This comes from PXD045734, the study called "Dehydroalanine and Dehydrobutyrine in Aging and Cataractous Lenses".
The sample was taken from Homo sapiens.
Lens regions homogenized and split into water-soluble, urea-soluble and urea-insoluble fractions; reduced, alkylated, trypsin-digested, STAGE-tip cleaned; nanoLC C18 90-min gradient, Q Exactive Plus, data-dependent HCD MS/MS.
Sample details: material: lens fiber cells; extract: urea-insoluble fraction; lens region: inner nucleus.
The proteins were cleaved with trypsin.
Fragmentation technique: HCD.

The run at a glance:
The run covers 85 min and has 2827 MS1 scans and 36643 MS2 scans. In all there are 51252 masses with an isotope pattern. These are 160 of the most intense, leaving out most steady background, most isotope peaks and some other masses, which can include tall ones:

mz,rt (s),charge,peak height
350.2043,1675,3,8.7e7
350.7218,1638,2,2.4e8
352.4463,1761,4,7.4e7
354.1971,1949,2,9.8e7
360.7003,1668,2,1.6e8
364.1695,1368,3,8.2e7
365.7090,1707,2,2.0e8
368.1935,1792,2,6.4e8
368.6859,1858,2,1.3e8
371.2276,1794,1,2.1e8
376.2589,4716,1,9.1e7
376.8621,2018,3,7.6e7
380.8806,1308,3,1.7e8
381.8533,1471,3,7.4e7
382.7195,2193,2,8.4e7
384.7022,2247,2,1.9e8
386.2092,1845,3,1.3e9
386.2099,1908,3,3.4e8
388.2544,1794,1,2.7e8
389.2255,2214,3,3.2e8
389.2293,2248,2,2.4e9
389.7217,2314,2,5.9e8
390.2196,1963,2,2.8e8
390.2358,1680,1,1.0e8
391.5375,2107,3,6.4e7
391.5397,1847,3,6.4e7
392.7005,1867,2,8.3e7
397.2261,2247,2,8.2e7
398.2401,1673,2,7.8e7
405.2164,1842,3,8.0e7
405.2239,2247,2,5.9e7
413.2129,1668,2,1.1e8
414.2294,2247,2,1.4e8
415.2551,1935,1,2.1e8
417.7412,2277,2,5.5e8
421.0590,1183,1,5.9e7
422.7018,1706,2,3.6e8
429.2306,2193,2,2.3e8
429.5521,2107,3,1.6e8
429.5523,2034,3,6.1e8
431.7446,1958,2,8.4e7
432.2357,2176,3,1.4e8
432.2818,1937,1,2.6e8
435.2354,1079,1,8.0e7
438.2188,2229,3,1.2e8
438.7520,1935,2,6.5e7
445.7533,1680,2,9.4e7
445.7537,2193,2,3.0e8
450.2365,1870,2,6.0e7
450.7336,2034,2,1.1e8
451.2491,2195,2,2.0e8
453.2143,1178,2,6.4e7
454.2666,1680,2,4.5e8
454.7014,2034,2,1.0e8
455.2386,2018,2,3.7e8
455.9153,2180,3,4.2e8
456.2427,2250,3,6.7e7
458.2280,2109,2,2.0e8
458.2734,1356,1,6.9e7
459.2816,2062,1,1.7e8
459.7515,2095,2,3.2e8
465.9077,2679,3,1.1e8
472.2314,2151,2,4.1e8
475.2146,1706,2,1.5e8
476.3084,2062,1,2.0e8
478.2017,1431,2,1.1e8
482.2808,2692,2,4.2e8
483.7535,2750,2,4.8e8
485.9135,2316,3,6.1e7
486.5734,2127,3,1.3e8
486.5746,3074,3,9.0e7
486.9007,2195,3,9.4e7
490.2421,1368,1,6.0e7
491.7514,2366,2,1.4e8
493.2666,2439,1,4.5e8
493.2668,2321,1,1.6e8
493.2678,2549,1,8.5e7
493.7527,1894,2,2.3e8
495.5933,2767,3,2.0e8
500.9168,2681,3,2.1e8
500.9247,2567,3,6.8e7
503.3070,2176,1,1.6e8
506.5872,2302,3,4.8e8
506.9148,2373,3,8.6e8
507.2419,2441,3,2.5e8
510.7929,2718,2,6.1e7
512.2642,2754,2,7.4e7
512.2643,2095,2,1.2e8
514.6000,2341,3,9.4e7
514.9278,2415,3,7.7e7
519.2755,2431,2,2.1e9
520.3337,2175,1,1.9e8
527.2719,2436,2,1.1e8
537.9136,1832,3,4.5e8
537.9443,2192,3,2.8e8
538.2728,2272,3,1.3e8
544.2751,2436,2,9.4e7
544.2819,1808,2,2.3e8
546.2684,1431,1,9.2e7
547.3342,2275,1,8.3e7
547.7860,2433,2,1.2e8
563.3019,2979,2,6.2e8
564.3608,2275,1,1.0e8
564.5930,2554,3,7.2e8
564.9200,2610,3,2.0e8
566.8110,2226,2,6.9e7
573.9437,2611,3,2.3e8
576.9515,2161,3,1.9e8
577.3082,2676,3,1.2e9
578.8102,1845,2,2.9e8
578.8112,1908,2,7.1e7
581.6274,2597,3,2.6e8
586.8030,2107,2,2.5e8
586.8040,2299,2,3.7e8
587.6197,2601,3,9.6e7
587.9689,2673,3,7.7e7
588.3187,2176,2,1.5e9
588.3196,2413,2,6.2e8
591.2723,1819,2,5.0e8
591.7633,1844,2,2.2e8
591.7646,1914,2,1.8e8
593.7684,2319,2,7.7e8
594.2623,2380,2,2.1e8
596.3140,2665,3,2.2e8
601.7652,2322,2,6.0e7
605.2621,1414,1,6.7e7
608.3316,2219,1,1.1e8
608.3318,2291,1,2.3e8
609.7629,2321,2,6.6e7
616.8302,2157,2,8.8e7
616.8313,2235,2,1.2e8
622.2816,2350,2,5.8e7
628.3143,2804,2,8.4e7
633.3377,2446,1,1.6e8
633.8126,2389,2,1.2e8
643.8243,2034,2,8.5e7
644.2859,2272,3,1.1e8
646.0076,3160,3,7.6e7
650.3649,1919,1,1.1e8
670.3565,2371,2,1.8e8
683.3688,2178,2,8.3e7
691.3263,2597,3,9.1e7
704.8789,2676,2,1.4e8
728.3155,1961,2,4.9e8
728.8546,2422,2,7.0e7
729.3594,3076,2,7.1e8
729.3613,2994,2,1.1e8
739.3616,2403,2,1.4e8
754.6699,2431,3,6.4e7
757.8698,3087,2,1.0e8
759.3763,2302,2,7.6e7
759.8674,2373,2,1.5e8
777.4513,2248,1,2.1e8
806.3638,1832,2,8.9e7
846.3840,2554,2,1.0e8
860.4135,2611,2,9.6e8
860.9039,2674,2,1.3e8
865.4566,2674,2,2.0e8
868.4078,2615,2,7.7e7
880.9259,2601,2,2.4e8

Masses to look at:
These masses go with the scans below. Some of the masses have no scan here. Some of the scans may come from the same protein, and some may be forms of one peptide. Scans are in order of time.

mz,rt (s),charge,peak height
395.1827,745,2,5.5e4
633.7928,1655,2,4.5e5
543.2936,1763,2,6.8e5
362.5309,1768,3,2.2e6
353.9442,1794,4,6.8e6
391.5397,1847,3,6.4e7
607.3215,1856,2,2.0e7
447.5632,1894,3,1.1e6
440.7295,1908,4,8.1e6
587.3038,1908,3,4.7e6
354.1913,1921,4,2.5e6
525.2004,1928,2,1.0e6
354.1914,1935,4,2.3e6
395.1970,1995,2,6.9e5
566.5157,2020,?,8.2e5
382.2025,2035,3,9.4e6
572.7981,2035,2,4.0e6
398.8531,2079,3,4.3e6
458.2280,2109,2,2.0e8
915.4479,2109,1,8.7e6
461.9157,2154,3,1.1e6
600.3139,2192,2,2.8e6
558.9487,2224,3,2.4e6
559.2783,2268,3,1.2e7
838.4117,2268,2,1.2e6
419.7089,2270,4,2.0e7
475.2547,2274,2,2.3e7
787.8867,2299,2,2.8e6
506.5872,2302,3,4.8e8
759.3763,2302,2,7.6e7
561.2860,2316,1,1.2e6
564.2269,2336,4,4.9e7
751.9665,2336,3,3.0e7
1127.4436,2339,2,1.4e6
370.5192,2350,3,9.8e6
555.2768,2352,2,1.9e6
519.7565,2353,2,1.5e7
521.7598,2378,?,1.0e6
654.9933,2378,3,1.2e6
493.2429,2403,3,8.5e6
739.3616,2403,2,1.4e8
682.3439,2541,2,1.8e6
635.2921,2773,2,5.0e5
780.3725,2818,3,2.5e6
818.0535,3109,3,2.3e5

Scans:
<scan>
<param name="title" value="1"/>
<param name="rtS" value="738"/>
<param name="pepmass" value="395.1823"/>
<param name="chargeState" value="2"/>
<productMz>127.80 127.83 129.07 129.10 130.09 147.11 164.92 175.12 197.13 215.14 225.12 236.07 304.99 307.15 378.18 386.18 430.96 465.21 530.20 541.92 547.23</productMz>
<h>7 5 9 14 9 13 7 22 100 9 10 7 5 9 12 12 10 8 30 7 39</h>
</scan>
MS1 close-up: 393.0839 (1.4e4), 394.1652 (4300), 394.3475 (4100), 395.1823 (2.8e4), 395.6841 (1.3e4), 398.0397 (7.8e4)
Peptide call: VPNGDC(+57.02)K (probable)
Source protein: Angio-associated migratory cell protein (AAMP, Q13685)
Annotated peaks: y1-H2O+ (129.10), y1-NH3+ (130.09), y1+ (147.11), b2+ (197.13), y2+ (307.15), p-H2O++ (386.18), b5-H2O+ (465.21)

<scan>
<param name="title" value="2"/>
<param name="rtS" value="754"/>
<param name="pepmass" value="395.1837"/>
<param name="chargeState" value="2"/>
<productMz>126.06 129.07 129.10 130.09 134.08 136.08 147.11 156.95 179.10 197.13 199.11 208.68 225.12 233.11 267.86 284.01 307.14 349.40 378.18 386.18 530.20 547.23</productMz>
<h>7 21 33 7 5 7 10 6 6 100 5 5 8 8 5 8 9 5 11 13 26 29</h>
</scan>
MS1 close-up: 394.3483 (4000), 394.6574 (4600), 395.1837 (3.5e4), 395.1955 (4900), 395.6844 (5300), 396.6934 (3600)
The same precursor as scan 1 and at about the same time. Recurring here: that scan's b2+, y1+ and y2+.
Peptide call: VPNGDC(+57.02)K (probable)
Source protein: Angio-associated migratory cell protein (AAMP, Q13685)
Annotated peaks: y1-H2O+ (129.10), y1-NH3+ (130.09), y1+ (147.11), b2+ (197.13), y2+ (307.14), p-H2O++ (386.18)

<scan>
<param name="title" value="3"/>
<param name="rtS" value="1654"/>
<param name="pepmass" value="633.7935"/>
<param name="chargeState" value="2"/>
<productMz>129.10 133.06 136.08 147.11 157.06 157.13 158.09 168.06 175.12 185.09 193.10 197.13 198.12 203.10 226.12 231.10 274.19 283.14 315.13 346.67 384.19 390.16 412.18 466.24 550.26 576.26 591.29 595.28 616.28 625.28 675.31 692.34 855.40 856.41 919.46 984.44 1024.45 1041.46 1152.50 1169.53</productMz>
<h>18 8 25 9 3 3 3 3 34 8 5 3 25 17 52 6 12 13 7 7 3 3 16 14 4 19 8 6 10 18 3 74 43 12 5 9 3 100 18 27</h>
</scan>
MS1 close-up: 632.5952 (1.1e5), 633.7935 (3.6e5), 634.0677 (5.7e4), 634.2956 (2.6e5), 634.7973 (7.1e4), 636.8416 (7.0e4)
Peptide call: PQGEYPEYQR (secure)
Source protein: Gamma-crystallin S (CRYGS, P22914)
Annotated peaks: imm(Y) (136.08), y1-NH3+ (158.09), y1+ (175.12), a2+ (198.12), b2+ (226.12), b3+ (283.14), QGE internal (315.13), y5++ (346.67), a4+ (384.19), EYP internal (390.16), b4+ (412.18), y3+ (466.24), y9-H2O++ (576.26), y4+ (595.28), p-NH3++ (625.28), y5-NH3+ (675.31), y5+ (692.34), y6+ (855.40), y7+ (984.44), y8+ (1041.46), y9-NH3+ (1152.50), y9+ (1169.53)

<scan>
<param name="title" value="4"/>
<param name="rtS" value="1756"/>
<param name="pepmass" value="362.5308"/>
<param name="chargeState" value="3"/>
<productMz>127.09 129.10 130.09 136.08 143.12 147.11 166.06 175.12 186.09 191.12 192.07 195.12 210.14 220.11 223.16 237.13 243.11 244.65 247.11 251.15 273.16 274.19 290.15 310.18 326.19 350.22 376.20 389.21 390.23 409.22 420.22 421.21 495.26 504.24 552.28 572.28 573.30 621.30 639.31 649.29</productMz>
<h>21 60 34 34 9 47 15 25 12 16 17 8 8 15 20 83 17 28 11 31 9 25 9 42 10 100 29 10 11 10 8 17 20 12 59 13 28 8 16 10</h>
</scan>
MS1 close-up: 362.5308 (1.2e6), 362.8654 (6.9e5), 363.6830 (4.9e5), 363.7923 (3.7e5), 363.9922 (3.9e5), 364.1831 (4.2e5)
Peptide call: VHLPSGGQYK (secure)
Source protein: Gamma-crystallin S (CRYGS, P22914)
Annotated peaks: y1-H2O+ (129.10), y1-NH3+ (130.09), imm(Y) (136.08), y1+ (147.11), GQ internal (186.09), HL-CO internal (223.16), b2+ (237.13), GGQ internal (243.11), HL internal (251.15), y2+ (310.18), b3+ (350.22), y3-H2O+ (420.22), y3-NH3+ (421.21), y4+ (495.26), y5+ (552.28), y6-H2O+ (621.30), y6+ (639.31)

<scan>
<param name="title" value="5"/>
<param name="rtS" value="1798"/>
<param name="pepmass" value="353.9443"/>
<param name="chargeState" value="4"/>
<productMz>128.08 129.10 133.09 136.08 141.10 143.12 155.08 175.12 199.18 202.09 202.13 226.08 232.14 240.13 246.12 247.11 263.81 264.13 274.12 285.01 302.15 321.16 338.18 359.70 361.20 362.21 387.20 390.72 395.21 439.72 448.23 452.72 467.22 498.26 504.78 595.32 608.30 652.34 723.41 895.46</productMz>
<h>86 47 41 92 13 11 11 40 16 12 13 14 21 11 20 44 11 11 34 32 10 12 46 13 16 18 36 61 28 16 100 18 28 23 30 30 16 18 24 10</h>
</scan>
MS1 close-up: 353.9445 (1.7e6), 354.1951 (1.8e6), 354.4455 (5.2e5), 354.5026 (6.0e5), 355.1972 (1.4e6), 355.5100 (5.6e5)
Peptide call: QYLLD(+57.02)KKEYR (uncertain); QYLLDK(+57.02)KEYR (outside chance); QYLLDKK(+57.02)EYR (outside chance)
The site of the modification is ambiguous.
Source protein: Gamma-crystallin S (CRYGS, P22914), if the peptide is right
Annotated peaks (top candidate): imm(Y) (136.08), y1+ (175.12), a2+ (264.13), b2-H2O+ (274.12), y2-NH3+ (321.16), y2+ (338.18), y5++ (362.21), b3-H2O+ (387.20), y6-NH3++ (439.72), y6++ (448.23), y3+ (467.22), y7++ (504.78), y4+ (595.32), y5+ (723.41), y6+ (895.46)

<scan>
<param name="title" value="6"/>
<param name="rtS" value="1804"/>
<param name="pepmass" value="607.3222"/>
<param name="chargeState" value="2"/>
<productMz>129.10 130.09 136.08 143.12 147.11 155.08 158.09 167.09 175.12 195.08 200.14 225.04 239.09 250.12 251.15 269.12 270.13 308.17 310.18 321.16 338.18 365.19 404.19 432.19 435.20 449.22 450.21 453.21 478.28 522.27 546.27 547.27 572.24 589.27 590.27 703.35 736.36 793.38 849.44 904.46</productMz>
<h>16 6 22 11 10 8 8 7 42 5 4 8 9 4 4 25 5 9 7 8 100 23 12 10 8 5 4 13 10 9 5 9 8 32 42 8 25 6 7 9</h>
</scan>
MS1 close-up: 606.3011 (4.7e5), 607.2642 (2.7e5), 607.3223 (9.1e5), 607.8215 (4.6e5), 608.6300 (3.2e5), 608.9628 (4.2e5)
Peptide call: AVH(+57.02)LPSGGQYK (uncertain)
Source protein: Gamma-crystallin S (CRYGS, P22914), if the peptide is right
Annotated peaks: y1-H2O+ (129.10), y1-NH3+ (130.09), imm(Y) (136.08), a2+ (143.12), y1+ (147.11), y2+ (310.18), b3+ (365.19), b4+ (478.28), y9++ (522.27), y7+ (736.36), y8+ (849.44), b9+ (904.46)

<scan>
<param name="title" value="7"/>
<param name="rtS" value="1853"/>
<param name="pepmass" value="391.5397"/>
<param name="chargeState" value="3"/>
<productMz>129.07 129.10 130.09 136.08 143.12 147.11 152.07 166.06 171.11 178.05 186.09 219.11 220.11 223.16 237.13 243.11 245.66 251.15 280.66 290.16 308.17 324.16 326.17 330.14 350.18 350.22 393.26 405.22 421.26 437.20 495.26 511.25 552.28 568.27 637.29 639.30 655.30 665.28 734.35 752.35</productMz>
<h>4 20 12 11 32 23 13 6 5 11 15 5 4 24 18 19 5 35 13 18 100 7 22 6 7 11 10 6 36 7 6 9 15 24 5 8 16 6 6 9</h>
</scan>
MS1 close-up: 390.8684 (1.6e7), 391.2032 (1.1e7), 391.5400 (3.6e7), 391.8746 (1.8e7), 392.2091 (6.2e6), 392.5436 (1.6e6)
Peptide call: no peptide assigned

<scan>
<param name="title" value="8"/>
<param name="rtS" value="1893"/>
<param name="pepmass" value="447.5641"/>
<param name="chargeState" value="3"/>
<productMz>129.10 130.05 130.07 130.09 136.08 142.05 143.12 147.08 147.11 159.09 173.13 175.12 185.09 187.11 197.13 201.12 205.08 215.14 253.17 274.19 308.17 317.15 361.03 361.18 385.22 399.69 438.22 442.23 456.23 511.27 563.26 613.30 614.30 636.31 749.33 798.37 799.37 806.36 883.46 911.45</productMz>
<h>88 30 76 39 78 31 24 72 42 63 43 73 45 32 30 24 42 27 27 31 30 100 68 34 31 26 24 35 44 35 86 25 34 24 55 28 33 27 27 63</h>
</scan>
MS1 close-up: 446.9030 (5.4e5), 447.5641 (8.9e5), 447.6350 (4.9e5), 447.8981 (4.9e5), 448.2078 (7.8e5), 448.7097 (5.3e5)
Peptide call: LSSC(+57.02)RAVHLPSGG (favoured)
Source protein: Gamma-crystallin S (CRYGS, P22914), if the peptide is right
Annotated peaks: a2+ (173.13), b2+ (201.12), y4+ (317.15), b8++ (456.23), y12++ (614.30), a8+ (883.46), b8+ (911.45)

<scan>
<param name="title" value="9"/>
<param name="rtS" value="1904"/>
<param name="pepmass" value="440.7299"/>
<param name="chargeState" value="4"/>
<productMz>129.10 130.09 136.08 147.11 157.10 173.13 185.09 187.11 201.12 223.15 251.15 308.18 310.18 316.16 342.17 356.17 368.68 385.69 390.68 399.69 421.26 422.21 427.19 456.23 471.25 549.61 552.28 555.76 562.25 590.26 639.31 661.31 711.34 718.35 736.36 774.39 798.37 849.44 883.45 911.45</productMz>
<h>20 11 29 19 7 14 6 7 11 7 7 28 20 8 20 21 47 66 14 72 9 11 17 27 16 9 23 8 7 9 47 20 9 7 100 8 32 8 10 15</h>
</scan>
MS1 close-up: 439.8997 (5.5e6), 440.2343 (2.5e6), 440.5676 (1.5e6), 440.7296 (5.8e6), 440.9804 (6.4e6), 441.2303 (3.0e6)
Relative to scan 4, the neutral mass is about 674.32 Da heavier. The peaks in common include scan 4's y1+, y2+, y5+ and y6+. Shifted by that mass: scan 4's b2+ to 911.45 (b8+ here).
Peptide call: LSSC(+57.02)RAVHLPSGGQYK (secure)
Source protein: Gamma-crystallin S (CRYGS, P22914)
Annotated peaks: y1-H2O+ (129.10), y1-NH3+ (130.09), imm(Y) (136.08), y1+ (147.11), PS-CO internal (157.10), a2+ (173.13), PS internal (185.09), b2+ (201.12), HL-CO internal (223.15), HL internal (251.15), y2+ (310.18), y7++ (368.68), AVHL internal (421.26), PSGGQ internal (427.19), b8++ (456.23), y15+++ (549.61), y5+ (552.28), PSGGQY internal (590.26), y6+ (639.31), y7-H2O+ (718.35), y7+ (736.36), b7+ (774.39), y8+ (849.44), a8+ (883.45), b8+ (911.45)

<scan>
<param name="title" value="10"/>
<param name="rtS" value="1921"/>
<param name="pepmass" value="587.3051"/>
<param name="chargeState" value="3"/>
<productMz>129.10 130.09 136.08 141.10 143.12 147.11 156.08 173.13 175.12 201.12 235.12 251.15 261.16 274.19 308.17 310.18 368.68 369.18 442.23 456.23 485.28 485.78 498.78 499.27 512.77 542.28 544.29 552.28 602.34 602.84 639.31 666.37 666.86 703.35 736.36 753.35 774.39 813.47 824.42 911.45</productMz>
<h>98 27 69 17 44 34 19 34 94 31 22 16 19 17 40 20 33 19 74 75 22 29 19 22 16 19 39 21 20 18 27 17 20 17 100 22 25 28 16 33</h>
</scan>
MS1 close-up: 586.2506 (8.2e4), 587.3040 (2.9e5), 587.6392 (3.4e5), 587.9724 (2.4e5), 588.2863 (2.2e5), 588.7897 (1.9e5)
Same neutral mass as scan 9, at another charge and at about the same time. Recurring here: that scan's b8+, b8++, y1+, y2+, y5+, y6+, y7+ and y7++.
Peptide call: LSSC(+57.02)RAVHLPSGGQYK (secure)
Source protein: Gamma-crystallin S (CRYGS, P22914)
Annotated peaks: y1-H2O+ (129.10), y1-NH3+ (130.09), imm(Y) (136.08), y1+ (147.11), a2+ (173.13), b2+ (201.12), HL internal (251.15), AVH internal (308.17), y2+ (310.18), y7++ (368.68), b8++ (456.23), b9++ (512.77), y5+ (552.28), y6+ (639.31), y7+ (736.36), b7+ (774.39), b8+ (911.45)

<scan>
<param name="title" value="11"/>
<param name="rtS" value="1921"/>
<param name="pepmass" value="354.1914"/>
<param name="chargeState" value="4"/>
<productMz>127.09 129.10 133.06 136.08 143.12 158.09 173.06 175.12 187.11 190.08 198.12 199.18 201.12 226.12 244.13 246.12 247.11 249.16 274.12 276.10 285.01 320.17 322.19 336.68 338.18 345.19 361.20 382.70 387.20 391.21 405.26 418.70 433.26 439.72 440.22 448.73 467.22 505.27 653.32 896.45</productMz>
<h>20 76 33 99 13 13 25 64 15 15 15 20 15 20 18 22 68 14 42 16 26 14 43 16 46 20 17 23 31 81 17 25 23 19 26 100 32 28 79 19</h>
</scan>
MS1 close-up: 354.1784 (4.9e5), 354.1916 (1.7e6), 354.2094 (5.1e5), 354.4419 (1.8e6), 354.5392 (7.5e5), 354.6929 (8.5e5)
Peptide call: QYLLDKK(+58.01)EYR (favoured)
Source protein: Gamma-crystallin S (CRYGS, P22914), if the peptide is right
Annotated peaks: imm(Y) (136.08), y1-NH3+ (158.09), y1+ (175.12), DK internal (244.13), b2-H2O+ (274.12), y2-H2O+ (320.17), y2+ (338.18), y5-NH3++ (382.70), b3-H2O+ (387.20), y5++ (391.21), y6-H2O++ (439.72), y6-NH3++ (440.22), y6++ (448.73), y3+ (467.22), y7++ (505.27), y4+ (653.32), y6+ (896.45)

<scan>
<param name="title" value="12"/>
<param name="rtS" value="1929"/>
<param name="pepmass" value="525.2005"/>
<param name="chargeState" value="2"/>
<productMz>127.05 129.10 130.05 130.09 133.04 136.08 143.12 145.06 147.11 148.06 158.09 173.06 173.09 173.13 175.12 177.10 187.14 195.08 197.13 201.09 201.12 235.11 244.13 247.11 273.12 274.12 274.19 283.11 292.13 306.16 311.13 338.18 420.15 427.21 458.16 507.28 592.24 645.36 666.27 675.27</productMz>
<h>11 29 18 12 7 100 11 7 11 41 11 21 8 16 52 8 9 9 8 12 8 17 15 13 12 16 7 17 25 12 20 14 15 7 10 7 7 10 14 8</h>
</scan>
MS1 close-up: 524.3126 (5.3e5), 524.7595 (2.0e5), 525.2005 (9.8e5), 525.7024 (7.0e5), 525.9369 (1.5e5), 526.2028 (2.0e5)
Peptide call: GDFSGQM(+15.99)YE (secure)
Source protein: Gamma-crystallin S (CRYGS, P22914)
Annotated peaks: y1-H2O+ (130.05), imm(Y) (136.08), a2+ (145.06), y1+ (148.06), b2+ (173.06), SGQ internal (273.12), a3+ (292.13), y2+ (311.13), SGQM(+15.99) internal (420.15), y3+ (458.16), b6+ (592.24), y6-CH4SO+ (666.27)

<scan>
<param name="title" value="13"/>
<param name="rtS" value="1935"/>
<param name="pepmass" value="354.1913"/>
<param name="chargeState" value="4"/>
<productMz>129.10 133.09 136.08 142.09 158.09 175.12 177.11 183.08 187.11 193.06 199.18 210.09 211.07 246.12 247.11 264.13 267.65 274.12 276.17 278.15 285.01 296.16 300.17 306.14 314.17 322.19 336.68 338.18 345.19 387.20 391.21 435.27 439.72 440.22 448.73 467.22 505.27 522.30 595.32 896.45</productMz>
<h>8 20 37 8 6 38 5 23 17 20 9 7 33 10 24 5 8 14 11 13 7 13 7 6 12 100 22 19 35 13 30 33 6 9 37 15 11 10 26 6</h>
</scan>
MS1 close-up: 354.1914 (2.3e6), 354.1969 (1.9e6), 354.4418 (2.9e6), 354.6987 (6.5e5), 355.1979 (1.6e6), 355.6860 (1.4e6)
Peptide call: QYLLDK(+58.01)KEYR (favoured)
Source protein: Gamma-crystallin S (CRYGS, P22914), if the peptide is right
Annotated peaks: imm(Y) (136.08), y1-NH3+ (158.09), y1+ (175.12), a2+ (264.13), b2-H2O+ (274.12), y2+ (338.18), b3-H2O+ (387.20), y5++ (391.21), y6-H2O++ (439.72), y6-NH3++ (440.22), y6++ (448.73), y3+ (467.22), y7++ (505.27), y4+ (595.32), y6+ (896.45)

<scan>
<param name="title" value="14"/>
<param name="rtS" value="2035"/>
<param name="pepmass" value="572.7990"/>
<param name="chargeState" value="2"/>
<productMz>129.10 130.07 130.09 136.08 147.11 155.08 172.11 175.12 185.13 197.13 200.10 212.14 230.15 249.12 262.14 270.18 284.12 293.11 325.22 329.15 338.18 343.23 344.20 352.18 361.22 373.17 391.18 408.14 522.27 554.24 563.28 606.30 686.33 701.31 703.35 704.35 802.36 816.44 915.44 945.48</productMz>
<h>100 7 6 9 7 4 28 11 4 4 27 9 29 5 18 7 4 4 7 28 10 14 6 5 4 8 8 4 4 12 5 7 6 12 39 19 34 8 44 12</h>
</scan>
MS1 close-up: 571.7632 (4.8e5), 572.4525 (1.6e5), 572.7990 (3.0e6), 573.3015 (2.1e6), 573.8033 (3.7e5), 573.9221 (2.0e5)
Peptide call: TKITFYEDK (secure)
Source protein: Gamma-crystallin S (CRYGS, P22914)
Annotated peaks: y1-H2O+ (129.10), y1-NH3+ (130.09), imm(Y) (136.08), y1+ (147.11), b2-H2O+ (212.14), b2+ (230.15), y2+ (262.14), b3-H2O+ (325.22), b3+ (343.23), y3-H2O+ (373.17), y3+ (391.18), YED internal (408.14), y8++ (522.27), y4+ (554.24), y5+ (701.31), y6+ (802.36), y7+ (915.44)

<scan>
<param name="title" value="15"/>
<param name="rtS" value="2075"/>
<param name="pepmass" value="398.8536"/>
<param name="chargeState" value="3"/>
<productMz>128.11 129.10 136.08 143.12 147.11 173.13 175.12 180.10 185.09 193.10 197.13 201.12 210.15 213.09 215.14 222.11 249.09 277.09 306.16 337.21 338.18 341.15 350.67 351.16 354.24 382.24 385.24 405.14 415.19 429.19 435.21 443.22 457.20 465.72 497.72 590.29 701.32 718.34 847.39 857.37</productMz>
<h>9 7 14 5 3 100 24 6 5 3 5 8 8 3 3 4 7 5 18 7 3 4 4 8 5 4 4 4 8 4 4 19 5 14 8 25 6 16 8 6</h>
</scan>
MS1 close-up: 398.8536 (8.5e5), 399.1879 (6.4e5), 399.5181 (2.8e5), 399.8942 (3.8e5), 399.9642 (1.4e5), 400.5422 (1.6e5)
Peptide call: SIM(+15.99)EQFHMR (secure)
Source protein: Gamma-crystallin S (CRYGS, P22914)
Annotated peaks: a2+ (173.13), y1+ (175.12), b2+ (201.12), y3++ (222.11), M(+15.99)E-CO internal (249.09), M(+15.99)E internal (277.09), y2+ (306.16), y5-NH3++ (351.16), M(+15.99)EQ internal (405.14), y6-H2O++ (415.19), y3+ (443.22), y7-CH4SO++ (465.72), y7++ (497.72), y4+ (590.29), y5-NH3+ (701.32), y5+ (718.34), y6+ (847.39)

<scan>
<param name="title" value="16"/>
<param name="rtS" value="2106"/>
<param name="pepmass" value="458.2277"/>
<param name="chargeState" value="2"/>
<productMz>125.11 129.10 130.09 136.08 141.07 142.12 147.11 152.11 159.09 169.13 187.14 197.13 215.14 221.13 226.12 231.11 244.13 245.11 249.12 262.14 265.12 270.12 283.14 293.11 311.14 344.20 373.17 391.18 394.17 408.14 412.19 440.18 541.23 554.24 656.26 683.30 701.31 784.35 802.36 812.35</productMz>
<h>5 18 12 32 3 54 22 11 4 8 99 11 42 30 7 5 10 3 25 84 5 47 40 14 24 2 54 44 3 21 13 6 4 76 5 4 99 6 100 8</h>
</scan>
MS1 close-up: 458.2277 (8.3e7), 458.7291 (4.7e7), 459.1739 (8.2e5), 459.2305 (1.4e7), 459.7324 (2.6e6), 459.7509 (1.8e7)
Compared with scan 14, the neutral mass is about 229.14 Da lighter. Recurring here: scan 14's y1+, y2+, y3+, y4+, y5+ and y6+.
Peptide call: ITFYEDK (secure)
Source protein: Gamma-crystallin S (CRYGS, P22914)
Annotated peaks: y1-H2O+ (129.10), y1-NH3+ (130.09), imm(Y) (136.08), y1+ (147.11), a2+ (187.14), b2-H2O+ (197.13), b2+ (215.14), TF-CO internal (221.13), TF-H2O internal (231.11), y2-H2O+ (244.13), y2-NH3+ (245.11), TF internal (249.12), y2+ (262.14), YE-CO internal (265.12), FY-CO internal (283.14), YE internal (293.11), FY internal (311.14), b3-H2O+ (344.20), y3-H2O+ (373.17), y3+ (391.18), TFY-H2O internal (394.17), YED internal (408.14), TFY internal (412.19), FYE internal (440.18), TFYE internal (541.23), y4+ (554.24), y5-H2O+ (683.30), y5+ (701.31), y6-H2O+ (784.35), y6+ (802.36)

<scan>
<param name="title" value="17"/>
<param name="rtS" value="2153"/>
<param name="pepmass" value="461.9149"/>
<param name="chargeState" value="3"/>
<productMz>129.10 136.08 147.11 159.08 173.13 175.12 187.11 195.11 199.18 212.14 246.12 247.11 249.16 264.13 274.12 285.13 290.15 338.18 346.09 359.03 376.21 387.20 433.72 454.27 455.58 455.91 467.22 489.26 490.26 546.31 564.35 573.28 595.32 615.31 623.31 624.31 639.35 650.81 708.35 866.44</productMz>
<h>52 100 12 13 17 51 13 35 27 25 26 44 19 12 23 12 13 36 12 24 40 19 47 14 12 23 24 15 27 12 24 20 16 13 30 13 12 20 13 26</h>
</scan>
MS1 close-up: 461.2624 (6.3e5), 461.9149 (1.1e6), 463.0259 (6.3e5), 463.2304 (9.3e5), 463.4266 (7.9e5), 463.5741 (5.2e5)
Peptide call: QYLLDK(+27.99)KEYR (uncertain); QYLLDKK(+27.99)EYR (outside chance)
The site of the modification is ambiguous.
Source protein: Gamma-crystallin S (CRYGS, P22914)
Annotated peaks (top candidate): imm(Y) (136.08), y1+ (175.12), a2+ (264.13), b2-H2O+ (274.12), y2+ (338.18), y5++ (376.21), b3-H2O+ (387.20), y6++ (433.72), p-H2O+++ (455.91), y3+ (467.22), y7++ (490.26), y4+ (595.32), b5-H2O+ (615.31), y6+ (866.44)

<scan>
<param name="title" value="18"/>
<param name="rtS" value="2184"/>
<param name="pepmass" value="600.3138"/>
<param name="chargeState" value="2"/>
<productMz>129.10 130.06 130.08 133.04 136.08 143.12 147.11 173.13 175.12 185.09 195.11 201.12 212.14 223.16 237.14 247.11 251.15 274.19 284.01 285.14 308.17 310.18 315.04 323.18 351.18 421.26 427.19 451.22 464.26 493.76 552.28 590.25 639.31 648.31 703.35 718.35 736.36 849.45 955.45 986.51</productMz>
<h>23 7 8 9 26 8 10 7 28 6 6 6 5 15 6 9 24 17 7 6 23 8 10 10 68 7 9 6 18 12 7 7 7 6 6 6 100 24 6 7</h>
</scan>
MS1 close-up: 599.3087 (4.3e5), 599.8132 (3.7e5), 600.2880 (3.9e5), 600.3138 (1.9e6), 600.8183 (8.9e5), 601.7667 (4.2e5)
Relative to scan 4, this peptide measures about 114.04 Da heavier. Recurring here: that scan's y1+, y2+, y5+ and y6+. Shifted by that mass: scan 4's b2+ to 351.18 (b3+ here), b3+ to 464.26 (b4+ here).
Peptide call: (+43.01)-AVHLPSGGQYK (probable)
Source protein: Gamma-crystallin S (CRYGS, P22914)
Annotated peaks: y1-H2O+ (129.10), y1-NH3+ (130.08), imm(Y) (136.08), y1+ (147.11), PS internal (185.09), HL-CO internal (223.16), VH internal (237.14), HL internal (251.15), y2+ (310.18), a3+ (323.18), b3+ (351.18), PSGGQ internal (427.19), b4+ (464.26), y9++ (493.76), y5+ (552.28), PSGGQY internal (590.25), y6+ (639.31), y7-H2O+ (718.35), y7+ (736.36), y8+ (849.45), y9+ (986.51)

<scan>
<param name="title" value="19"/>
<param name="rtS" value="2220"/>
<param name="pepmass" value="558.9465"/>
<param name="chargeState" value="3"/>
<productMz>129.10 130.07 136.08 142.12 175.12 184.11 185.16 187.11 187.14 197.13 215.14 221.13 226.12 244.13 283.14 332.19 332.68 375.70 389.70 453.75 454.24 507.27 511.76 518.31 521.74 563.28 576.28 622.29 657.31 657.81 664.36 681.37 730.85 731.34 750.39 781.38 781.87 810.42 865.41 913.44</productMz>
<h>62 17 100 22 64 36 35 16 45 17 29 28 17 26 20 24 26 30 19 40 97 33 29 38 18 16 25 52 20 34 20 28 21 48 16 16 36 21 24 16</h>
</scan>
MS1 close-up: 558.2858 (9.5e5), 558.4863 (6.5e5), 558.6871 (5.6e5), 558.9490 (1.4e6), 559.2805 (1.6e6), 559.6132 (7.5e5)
Peptide call: ITFYEDKN(+0.98)FQGRR (uncertain); ITFYEDKNFQ(+0.98)GRR (uncertain)
The site of the modification is ambiguous.
Source protein: Gamma-crystallin S (CRYGS, P22914)
Annotated peaks (top candidate): imm(Y) (136.08), y1+ (175.12), a2+ (187.14), b2-H2O+ (197.13), b2+ (215.14), y5++ (332.19), y6++ (389.70), y7++ (453.75), y10++ (657.31), y11++ (730.85), y12++ (781.38)

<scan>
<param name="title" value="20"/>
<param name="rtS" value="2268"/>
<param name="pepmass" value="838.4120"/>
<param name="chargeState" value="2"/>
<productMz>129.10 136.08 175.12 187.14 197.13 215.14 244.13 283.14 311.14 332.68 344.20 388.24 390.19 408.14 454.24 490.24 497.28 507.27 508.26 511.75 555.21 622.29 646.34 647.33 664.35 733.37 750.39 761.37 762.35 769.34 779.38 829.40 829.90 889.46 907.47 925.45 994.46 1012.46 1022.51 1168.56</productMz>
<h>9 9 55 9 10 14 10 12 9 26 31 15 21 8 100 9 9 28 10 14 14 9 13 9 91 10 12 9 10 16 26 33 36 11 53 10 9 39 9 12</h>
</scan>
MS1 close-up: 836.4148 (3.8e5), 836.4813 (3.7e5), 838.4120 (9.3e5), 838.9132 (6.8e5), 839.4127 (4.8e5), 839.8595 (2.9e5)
Relative to scan 16, this peptide measures about 760.37 Da heavier. Recurring here: that scan's b2+. Moved by the same mass: scan 16's y1+ to 907.47 (y7+ here), y2+ to 1022.51 (y8+ here).
Peptide call: ITFYEDKN(+0.98)FQ(+0.98)GRR (secure)
Source protein: Gamma-crystallin S (CRYGS, P22914)
Annotated peaks: imm(Y) (136.08), y1+ (175.12), a2+ (187.14), b2-H2O+ (197.13), b2+ (215.14), DK internal (244.13), FY-CO internal (283.14), FY internal (311.14), b3-H2O+ (344.20), y3+ (388.24), y6++ (390.19), YED internal (408.14), y7++ (454.24), FQ(+0.98)GR internal (490.24), y8++ (511.75), FYED internal (555.21), y5-NH3+ (647.33), y5+ (664.35), y6-NH3+ (762.35), b6+ (769.34), y6+ (779.38), p-H2O++ (829.40), p-NH3++ (829.90), y7+ (907.47), b8-H2O+ (994.46), b8+ (1012.46), y8+ (1022.51)

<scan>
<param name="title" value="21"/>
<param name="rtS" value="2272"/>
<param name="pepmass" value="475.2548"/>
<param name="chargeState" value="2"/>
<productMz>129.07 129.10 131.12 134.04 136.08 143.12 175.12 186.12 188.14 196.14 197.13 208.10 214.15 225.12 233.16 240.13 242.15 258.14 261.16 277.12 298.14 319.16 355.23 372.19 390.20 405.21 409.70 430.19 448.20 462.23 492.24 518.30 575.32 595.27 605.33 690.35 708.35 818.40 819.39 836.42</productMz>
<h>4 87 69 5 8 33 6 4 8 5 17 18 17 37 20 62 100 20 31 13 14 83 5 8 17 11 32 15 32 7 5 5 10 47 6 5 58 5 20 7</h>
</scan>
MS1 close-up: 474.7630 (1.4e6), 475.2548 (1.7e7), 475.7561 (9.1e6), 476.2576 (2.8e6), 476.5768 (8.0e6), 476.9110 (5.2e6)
Peptide call: IQIFEKGD (secure)
Source protein: Gamma-crystallin S (CRYGS, P22914)
Annotated peaks: y1+ (134.04), KG internal (186.12), a2+ (214.15), b2-NH3+ (225.12), IF-CO internal (233.16), EK-H2O internal (240.13), b2+ (242.15), EK internal (258.14), IF internal (261.16), FE internal (277.12), y5++ (298.14), y3+ (319.16), b3+ (355.23), IFE-H2O internal (372.19), IFE internal (390.20), FEK internal (405.21), y7-H2O++ (409.70), y4-H2O+ (430.19), y4+ (448.20), FEKG internal (462.23), y5+ (595.27), y6-H2O+ (690.35), y6+ (708.35), y7-H2O+ (818.40), y7-NH3+ (819.39), y7+ (836.42)

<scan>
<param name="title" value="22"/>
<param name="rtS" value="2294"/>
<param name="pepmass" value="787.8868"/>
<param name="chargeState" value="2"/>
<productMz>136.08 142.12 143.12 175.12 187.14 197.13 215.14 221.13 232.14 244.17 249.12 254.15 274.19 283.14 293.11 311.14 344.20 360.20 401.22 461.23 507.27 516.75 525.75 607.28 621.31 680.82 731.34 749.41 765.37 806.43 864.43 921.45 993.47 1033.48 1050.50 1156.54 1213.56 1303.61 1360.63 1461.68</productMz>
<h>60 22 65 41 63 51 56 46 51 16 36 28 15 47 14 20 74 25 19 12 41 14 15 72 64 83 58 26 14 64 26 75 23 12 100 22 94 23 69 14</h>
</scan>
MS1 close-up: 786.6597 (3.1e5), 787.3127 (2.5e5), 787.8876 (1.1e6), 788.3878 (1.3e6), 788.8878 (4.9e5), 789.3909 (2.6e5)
Against scan 16, this peptide measures about 659.32 Da heavier. The peaks in common include scan 16's b2+. Moved by the same mass: that scan's y1+ to 806.43 (y6+ here), y2+ to 921.45 (y7+ here), y3+ to 1050.50 (y8+ here), y4+ to 1213.56 (y9+ here), y5+ to 1360.63 (y10+ here).
Peptide call: ITFYEDK(+57.02)NFQGR (favoured); ITFYED(+57.02)KNFQGR (outside chance)
The site of the modification is ambiguous.
Source protein: Gamma-crystallin S (CRYGS, P22914), if the peptide is right
Annotated peaks (top candidate): imm(Y) (136.08), y1+ (175.12), a2+ (187.14), b2-H2O+ (197.13), b2+ (215.14), TF-CO internal (221.13), y2+ (232.14), TF internal (249.12), FY-CO internal (283.14), YE internal (293.11), FY internal (311.14), b3-H2O+ (344.20), y3+ (360.20), y7++ (461.23), y4+ (507.27), y8-H2O++ (516.75), y8++ (525.75), y9++ (607.28), y5+ (621.31), y10++ (680.82), y11++ (731.34), y6+ (806.43), y7+ (921.45), y8-NH3+ (1033.48), y8+ (1050.50), y9+ (1213.56), y10+ (1360.63), y11+ (1461.68)

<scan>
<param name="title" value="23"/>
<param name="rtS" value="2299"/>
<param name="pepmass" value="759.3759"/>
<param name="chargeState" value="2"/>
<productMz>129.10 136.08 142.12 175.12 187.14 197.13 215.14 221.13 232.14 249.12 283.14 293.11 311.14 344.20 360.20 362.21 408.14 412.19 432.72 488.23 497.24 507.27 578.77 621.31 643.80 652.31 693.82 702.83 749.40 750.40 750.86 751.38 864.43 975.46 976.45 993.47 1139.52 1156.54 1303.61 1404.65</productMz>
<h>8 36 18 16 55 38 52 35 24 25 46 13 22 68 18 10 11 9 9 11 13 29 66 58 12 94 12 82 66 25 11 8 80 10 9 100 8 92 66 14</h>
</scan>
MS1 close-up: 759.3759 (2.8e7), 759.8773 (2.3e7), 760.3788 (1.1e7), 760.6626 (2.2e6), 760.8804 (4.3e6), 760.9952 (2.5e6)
Against scan 16, the neutral mass is about 602.30 Da heavier. The peaks in common include scan 16's b2+. Moved by the same mass: that scan's y1+ to 749.40 (y6+ here), y2+ to 864.43 (y7+ here), y3+ to 993.47 (y8+ here), y4+ to 1156.54 (y9+ here), y5+ to 1303.61 (y10+ here).
Peptide call: ITFYEDKNFQGR (secure)
Source protein: Gamma-crystallin S (CRYGS, P22914)
Annotated peaks: imm(Y) (136.08), y1+ (175.12), a2+ (187.14), b2-H2O+ (197.13), b2+ (215.14), TF-CO internal (221.13), y2+ (232.14), TF internal (249.12), FY-CO internal (283.14), YE internal (293.11), FY internal (311.14), b3-H2O+ (344.20), y3+ (360.20), b3+ (362.21), YED internal (408.14), TFY internal (412.19), y7++ (432.72), y8-H2O++ (488.23), y8++ (497.24), y4+ (507.27), y9++ (578.77), y5+ (621.31), y10++ (652.31), y11-H2O++ (693.82), y11++ (702.83), y6+ (749.40), p-NH3++ (750.86), y7+ (864.43), y8-H2O+ (975.46), y8-NH3+ (976.45), y8+ (993.47), y9-NH3+ (1139.52), y9+ (1156.54), y10+ (1303.61), y11+ (1404.65)

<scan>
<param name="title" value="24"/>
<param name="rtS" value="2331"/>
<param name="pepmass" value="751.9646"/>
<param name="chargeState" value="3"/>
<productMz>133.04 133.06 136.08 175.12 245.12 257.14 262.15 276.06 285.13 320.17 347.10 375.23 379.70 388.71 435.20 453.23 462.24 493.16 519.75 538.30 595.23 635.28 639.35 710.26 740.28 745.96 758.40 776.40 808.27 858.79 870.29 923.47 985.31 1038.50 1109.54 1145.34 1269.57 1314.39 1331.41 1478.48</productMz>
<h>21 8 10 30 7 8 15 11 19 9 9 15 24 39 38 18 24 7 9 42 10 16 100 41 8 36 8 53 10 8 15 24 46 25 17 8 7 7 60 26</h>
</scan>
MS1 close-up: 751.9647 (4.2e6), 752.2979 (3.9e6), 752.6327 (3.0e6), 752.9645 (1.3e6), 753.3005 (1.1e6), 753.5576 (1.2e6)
Peptide call: RYDC(+57.02)DC(+57.02)DC(+57.02)ADFHTYLSR (secure)
Source protein: Gamma-crystallin S (CRYGS, P22914)
Annotated peaks: imm(C(cam)) (133.04), imm(Y) (136.08), y1+ (175.12), y2-NH3+ (245.12), FH-CO internal (257.14), y2+ (262.15), DC(+57.02) internal (276.06), FH internal (285.13), b2+ (320.17), DC(+57.02)A internal (347.10), y3+ (375.23), y6-H2O++ (379.70), y6++ (388.71), b3+ (435.20), y7-H2O++ (453.23), y7++ (462.24), b7++ (493.16), y8++ (519.75), y4+ (538.30), b4+ (595.23), y10++ (635.28), y5+ (639.35), b5+ (710.26), p-H2O+++ (745.96), y6-H2O+ (758.40), y6+ (776.40), b12++ (808.27), b13++ (858.79), b6+ (870.29), y7+ (923.47), b7+ (985.31), y8+ (1038.50), y9+ (1109.54), b8+ (1145.34), y10+ (1269.57), b10-NH3+ (1314.39), b10+ (1331.41), b11+ (1478.48)

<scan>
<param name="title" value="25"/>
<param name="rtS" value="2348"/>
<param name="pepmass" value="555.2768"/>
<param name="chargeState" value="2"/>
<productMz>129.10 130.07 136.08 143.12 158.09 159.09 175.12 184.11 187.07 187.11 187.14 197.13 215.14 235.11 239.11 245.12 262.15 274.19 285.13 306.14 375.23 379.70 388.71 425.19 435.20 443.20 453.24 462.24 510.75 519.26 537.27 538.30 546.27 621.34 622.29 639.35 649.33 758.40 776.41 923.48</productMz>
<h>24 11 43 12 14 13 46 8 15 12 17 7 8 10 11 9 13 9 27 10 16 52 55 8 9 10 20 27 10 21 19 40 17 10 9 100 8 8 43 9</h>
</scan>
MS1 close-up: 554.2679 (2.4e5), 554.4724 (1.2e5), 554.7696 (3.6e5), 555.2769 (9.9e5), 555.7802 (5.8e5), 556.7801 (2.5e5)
Relative to scan 24, this peptide measures about 1144.33 Da lighter. The peaks in common include scan 24's y2+, y3+, y4+, y5+, y6+, y6++, y7+ and y7++. Shifted by that mass: scan 24's b10+ to 187.07 (b2+ here).
Peptide call: ADFHTYLSR (secure)
Source protein: Gamma-crystallin S (CRYGS, P22914)
Annotated peaks: imm(Y) (136.08), y1-NH3+ (158.09), y1+ (175.12), b2+ (187.07), HT internal (239.11), y2-NH3+ (245.12), y2+ (262.15), FH internal (285.13), a3+ (306.14), y3+ (375.23), y6-H2O++ (379.70), y6++ (388.71), y7-H2O++ (453.24), y7++ (462.24), y8-H2O++ (510.75), y4+ (538.30), p-H2O++ (546.27), y5-H2O+ (621.34), y5+ (639.35), y6-H2O+ (758.40), y6+ (776.41), y7+ (923.48)

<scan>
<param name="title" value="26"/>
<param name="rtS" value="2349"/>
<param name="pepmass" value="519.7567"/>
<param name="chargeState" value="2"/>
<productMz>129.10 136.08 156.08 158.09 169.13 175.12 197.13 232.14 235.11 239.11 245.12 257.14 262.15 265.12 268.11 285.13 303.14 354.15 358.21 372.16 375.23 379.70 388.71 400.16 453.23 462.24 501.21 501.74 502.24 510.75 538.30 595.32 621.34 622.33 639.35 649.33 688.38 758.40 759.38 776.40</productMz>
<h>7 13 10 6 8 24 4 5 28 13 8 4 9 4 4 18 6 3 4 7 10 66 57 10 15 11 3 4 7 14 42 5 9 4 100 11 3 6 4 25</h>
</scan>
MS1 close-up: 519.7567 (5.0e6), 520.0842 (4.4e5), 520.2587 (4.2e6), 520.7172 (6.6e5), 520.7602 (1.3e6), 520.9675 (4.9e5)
Relative to scan 25, the neutral mass is about 71.04 Da lighter. The two peak together, so the shorter may have broken off the longer in the ion source. Shared peaks include scan 25's y1+, y2+, y3+, y4+, y5+, y6+, y6++ and y7++.
Peptide call: DFHTYLSR (secure)
Source protein: Gamma-crystallin S (CRYGS, P22914)
Annotated peaks: imm(Y) (136.08), y1-NH3+ (158.09), y1+ (175.12), a2+ (235.11), HT internal (239.11), y2-NH3+ (245.12), FH-CO internal (257.14), y2+ (262.15), TY internal (265.12), FH internal (285.13), y3-NH3+ (358.21), a3+ (372.16), y3+ (375.23), y6-H2O++ (379.70), y6++ (388.71), b3+ (400.16), y7-H2O++ (453.23), y7++ (462.24), b4+ (501.21), p-H2O++ (510.75), y4+ (538.30), y5-H2O+ (621.34), y5+ (639.35), y6-H2O+ (758.40), y6-NH3+ (759.38), y6+ (776.40)

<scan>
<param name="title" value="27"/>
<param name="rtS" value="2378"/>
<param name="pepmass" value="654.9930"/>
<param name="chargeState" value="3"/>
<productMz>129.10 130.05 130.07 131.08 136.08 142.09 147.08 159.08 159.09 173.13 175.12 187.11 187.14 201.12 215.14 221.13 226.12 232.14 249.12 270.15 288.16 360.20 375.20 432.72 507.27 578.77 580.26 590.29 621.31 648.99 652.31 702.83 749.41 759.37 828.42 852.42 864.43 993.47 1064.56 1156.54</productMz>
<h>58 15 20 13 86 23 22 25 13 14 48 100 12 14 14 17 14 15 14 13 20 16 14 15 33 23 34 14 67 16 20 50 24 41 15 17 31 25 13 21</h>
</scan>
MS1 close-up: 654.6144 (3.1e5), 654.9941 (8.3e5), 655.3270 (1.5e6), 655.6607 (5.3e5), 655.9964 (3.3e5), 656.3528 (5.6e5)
Against scan 23, the neutral mass is about 445.22 Da heavier. Recurring here: scan 23's y6+, y7+, y7++, y8+, y9+, y9++, y10++ and y11++.
Peptide call: TGTK(+58.01)ITFYEDKNFQGR (favoured)
Source protein: Gamma-crystallin S (CRYGS, P22914), if the peptide is right
Annotated peaks: a2+ (131.08), imm(Y) (136.08), b2+ (159.08), y1+ (175.12), IT-CO internal (187.14), IT internal (215.14), TF-CO internal (221.13), y2+ (232.14), TF internal (249.12), TK(+58.01)-H2O internal (270.15), TK(+58.01) internal (288.16), y3+ (360.20), y6++ (375.20), y7++ (432.72), y4+ (507.27), y9++ (578.77), y5+ (621.31), p-H2O+++ (648.99), y10++ (652.31), y11++ (702.83), y6+ (749.41), y12++ (759.37), y13++ (852.42), y7+ (864.43), y8+ (993.47), y9+ (1156.54)

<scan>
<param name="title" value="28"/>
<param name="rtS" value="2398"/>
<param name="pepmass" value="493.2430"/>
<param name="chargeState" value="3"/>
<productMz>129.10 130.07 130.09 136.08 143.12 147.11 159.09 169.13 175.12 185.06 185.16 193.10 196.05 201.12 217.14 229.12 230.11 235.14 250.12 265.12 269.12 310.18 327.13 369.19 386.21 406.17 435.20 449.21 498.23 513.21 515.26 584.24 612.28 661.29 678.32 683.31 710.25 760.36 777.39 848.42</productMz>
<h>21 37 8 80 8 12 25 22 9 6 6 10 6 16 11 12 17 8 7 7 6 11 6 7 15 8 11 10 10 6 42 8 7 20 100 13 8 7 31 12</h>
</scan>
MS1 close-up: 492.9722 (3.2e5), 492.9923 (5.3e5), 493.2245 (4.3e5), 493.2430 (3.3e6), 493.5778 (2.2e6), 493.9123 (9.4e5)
Peptide call: VEGGTWAVYERPN (secure)
Source protein: Gamma-crystallin S (CRYGS, P22914)
Annotated peaks: imm(Y) (136.08), imm(W) (159.09), a2+ (201.12), b2+ (229.12), y2+ (230.11), y3-NH3+ (369.19), y3+ (386.21), YER internal (449.21), y4-NH3+ (498.23), y4+ (515.26), b6-H2O+ (612.28), y5-NH3+ (661.29), y5+ (678.32), b7-H2O+ (683.31), y6-NH3+ (760.36), y6+ (777.39), y7+ (848.42)

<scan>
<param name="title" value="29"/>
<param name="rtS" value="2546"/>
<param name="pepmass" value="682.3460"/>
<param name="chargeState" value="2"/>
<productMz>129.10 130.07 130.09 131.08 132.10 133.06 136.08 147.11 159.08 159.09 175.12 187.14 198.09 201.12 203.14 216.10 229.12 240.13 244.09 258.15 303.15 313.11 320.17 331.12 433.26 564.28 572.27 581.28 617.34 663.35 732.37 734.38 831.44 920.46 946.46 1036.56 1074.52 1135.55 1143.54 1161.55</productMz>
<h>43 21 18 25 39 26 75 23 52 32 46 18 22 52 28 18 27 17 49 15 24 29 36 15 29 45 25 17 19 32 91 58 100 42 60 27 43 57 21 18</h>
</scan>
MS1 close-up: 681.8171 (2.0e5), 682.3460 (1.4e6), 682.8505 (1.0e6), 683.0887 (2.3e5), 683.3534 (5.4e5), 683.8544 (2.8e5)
Against scan 28, this peptide measures about 114.03 Da lighter. Shared peaks include that scan's b2+. Moved by the same mass: scan 28's y5+ to 564.28 (y4+ here), y6+ to 663.35 (y5+ here), y7+ to 734.38 (y6+ here).
Peptide call: VEGGTWAVYERP (probable)
Source protein: Gamma-crystallin S (CRYGS, P22914)
Annotated peaks: imm(Y) (136.08), imm(W) (159.09), GGT-H2O internal (198.09), a2+ (201.12), GGT internal (216.10), b2+ (229.12), EGG internal (244.09), a3+ (258.15), y4+ (564.28), y5+ (663.35), y6+ (734.38), y7+ (920.46), y10+ (1135.55)

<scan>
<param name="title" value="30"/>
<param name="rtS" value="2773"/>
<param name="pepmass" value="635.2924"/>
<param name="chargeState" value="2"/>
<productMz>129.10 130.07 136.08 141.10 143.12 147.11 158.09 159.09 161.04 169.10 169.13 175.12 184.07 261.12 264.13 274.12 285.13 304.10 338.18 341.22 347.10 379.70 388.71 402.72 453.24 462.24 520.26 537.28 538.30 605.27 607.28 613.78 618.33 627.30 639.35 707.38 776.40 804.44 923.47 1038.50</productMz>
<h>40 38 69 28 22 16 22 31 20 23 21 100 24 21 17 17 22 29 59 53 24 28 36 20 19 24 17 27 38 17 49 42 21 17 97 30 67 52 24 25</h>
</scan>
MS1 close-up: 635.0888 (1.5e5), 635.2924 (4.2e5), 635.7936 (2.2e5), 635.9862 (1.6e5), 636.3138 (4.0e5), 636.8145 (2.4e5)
Compared with scan 25, the neutral mass is about 160.03 Da heavier. Shared peaks include scan 25's y1+, y4+, y5+, y6+, y6++, y7+ and y7++. Shifted by that mass: scan 25's b2+ to 347.10 (b3+ here).
Peptide call: C(+57.02)ADFHTYLSR (secure)
Source protein: Gamma-crystallin S (CRYGS, P22914)
Annotated peaks: imm(Y) (136.08), y1-NH3+ (158.09), y1+ (175.12), FH internal (285.13), b3+ (347.10), y6-H2O++ (379.70), y6++ (388.71), y7-H2O++ (453.24), y7++ (462.24), y4+ (538.30), y5+ (639.35), y6+ (776.40), y7+ (923.47), y8+ (1038.50)

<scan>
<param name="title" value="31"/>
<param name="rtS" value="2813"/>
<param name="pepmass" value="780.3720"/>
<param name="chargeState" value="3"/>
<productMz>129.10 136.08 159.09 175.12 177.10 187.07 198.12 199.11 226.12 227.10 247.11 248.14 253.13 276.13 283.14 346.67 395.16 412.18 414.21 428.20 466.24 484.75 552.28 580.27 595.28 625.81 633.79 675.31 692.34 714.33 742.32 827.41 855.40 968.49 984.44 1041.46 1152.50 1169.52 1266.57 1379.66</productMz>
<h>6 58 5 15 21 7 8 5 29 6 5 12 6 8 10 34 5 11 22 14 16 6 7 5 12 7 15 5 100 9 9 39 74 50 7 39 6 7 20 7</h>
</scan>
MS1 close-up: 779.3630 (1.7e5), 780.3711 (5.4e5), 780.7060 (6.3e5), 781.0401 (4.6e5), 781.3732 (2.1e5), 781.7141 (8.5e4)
Against scan 3, this peptide measures about 1072.52 Da heavier. Recurring here: that scan's y3+, y4+, y5+, y5++, y6+, y7+, y8+ and y9+.
Peptide call: NFAGYMYILPQGEYPEYQR (secure)
Source protein: Gamma-crystallin S (CRYGS, P22914)
Annotated peaks: imm(Y) (136.08), y1+ (175.12), GE internal (187.07), PQ-CO internal (198.12), PE-CO internal (199.11), PQ internal (226.12), PE internal (227.10), FAG internal (276.13), PQG internal (283.14), y5++ (346.67), PQGE internal (412.18), y6++ (428.20), y3+ (466.24), y4+ (595.28), y10++ (633.79), y5-NH3+ (675.31), y5+ (692.34), y6+ (855.40), y7+ (984.44), y8+ (1041.46), y9-NH3+ (1152.50), y9+ (1169.52), y10+ (1266.57), y11+ (1379.66)

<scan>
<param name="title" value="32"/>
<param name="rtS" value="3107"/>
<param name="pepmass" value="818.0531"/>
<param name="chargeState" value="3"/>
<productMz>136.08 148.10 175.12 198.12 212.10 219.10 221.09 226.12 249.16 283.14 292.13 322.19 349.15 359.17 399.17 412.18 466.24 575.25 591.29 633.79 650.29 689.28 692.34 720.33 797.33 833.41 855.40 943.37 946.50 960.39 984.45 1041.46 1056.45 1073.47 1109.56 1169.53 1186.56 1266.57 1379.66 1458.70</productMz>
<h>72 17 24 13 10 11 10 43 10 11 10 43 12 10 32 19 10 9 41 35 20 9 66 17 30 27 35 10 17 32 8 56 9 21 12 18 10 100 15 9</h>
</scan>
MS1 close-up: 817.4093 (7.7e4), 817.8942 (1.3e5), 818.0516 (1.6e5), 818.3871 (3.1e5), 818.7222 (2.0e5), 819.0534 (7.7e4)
Against scan 31, the neutral mass is about 113.04 Da heavier. Shared peaks include that scan's y5+, y6+, y7+, y8+, y9+, y10+, y10++ and y11+.
Peptide call: PNFAGYM(+15.99)YILPQGEYPEYQR (secure)
Source protein: Gamma-crystallin S (CRYGS, P22914)
Annotated peaks: imm(Y) (136.08), y1+ (175.12), PQ-CO internal (198.12), b2+ (212.10), GY internal (221.09), PQ internal (226.12), PQG internal (283.14), YQ internal (292.13), b3+ (359.17), PQGE internal (412.18), y3+ (466.24), PQGEY internal (575.25), y10++ (633.79), b6+ (650.29), y5+ (692.34), b7+ (797.33), y6+ (855.40), b8-NH3+ (943.37), b8+ (960.39), y7+ (984.45), y8+ (1041.46), b9-NH3+ (1056.45), b9+ (1073.47), y9+ (1169.53), b10+ (1186.56), y10+ (1266.57), y11+ (1379.66)

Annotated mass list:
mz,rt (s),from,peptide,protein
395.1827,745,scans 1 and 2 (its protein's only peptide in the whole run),VPNGDC(+57.02)K,AAMP (rests on one peptide)
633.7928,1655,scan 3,PQGEYPEYQR,CRYGS
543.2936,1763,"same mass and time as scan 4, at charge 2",VHLPSGGQYK,CRYGS
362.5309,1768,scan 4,VHLPSGGQYK,CRYGS
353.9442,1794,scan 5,QYLLD(+57.02)KKEYR (only a guess),"CRYGS, if the peptide is right"
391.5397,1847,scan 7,unlabelled,-
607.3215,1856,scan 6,AVH(+57.02)LPSGGQYK (only a guess),"CRYGS, if the peptide is right"
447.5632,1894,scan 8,LSSC(+57.02)RAVHLPSGG (uncertain),"CRYGS, if the peptide is right"
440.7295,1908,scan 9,LSSC(+57.02)RAVHLPSGGQYK,CRYGS
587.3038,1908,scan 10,LSSC(+57.02)RAVHLPSGGQYK,CRYGS
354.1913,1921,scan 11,QYLLDKK(+58.01)EYR (uncertain),"CRYGS, if the peptide is right"
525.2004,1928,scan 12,GDFSGQM(+15.99)YE,CRYGS
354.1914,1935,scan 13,QYLLDK(+58.01)KEYR (uncertain),"CRYGS, if the peptide is right"
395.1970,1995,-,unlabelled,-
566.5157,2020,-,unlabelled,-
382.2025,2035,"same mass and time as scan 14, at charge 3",TKITFYEDK,CRYGS
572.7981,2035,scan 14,TKITFYEDK,CRYGS
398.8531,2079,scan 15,SIM(+15.99)EQFHMR,CRYGS
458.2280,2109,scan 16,ITFYEDK,CRYGS
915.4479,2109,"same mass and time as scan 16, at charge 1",ITFYEDK,CRYGS
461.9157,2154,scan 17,QYLLDK(+27.99)KEYR (site uncertain),CRYGS
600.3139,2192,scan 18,(+43.01)-AVHLPSGGQYK,CRYGS
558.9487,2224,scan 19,ITFYEDKN(+0.98)FQGRR (site uncertain),CRYGS
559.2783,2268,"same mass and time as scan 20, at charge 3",ITFYEDKN(+0.98)FQ(+0.98)GRR,CRYGS
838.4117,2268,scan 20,ITFYEDKN(+0.98)FQ(+0.98)GRR,CRYGS
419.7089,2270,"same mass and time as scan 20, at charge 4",ITFYEDKN(+0.98)FQ(+0.98)GRR,CRYGS
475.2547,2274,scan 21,IQIFEKGD,CRYGS
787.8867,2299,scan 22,ITFYEDK(+57.02)NFQGR (uncertain),"CRYGS, if the peptide is right"
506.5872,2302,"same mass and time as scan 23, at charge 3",ITFYEDKNFQGR,CRYGS
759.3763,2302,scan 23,ITFYEDKNFQGR,CRYGS
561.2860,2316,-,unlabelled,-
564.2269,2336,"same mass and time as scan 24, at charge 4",RYDC(+57.02)DC(+57.02)DC(+57.02)ADFHTYLSR,CRYGS
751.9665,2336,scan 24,RYDC(+57.02)DC(+57.02)DC(+57.02)ADFHTYLSR,CRYGS
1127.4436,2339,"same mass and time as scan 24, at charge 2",RYDC(+57.02)DC(+57.02)DC(+57.02)ADFHTYLSR,CRYGS
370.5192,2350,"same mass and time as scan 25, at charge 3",ADFHTYLSR,CRYGS
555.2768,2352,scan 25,ADFHTYLSR,CRYGS
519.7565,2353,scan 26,DFHTYLSR,CRYGS
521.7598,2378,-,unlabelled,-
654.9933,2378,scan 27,TGTK(+58.01)ITFYEDKNFQGR (uncertain),"CRYGS, if the peptide is right"
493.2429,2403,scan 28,VEGGTWAVYERPN,CRYGS
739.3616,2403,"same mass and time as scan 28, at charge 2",VEGGTWAVYERPN,CRYGS
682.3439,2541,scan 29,VEGGTWAVYERP,CRYGS
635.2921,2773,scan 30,C(+57.02)ADFHTYLSR,CRYGS
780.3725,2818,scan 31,NFAGYMYILPQGEYPEYQR,CRYGS
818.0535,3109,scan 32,PNFAGYM(+15.99)YILPQGEYPEYQR,CRYGS

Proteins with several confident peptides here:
- Scans 3, 4, 9, 10, 12, 14, 15, 16, 17, 18, 19, 20, 21, 23, 24, 25, 26, 28, 29, 30, 31 and 32: 20 peptides of Gamma-crystallin S (CRYGS, P22914). These scans cover residues 6-36, 42-72, 80-110, 117-125 and 149-158 of its 178 residues. Scans 5, 6, 8, 11, 13, 22 and 27 may belong here too.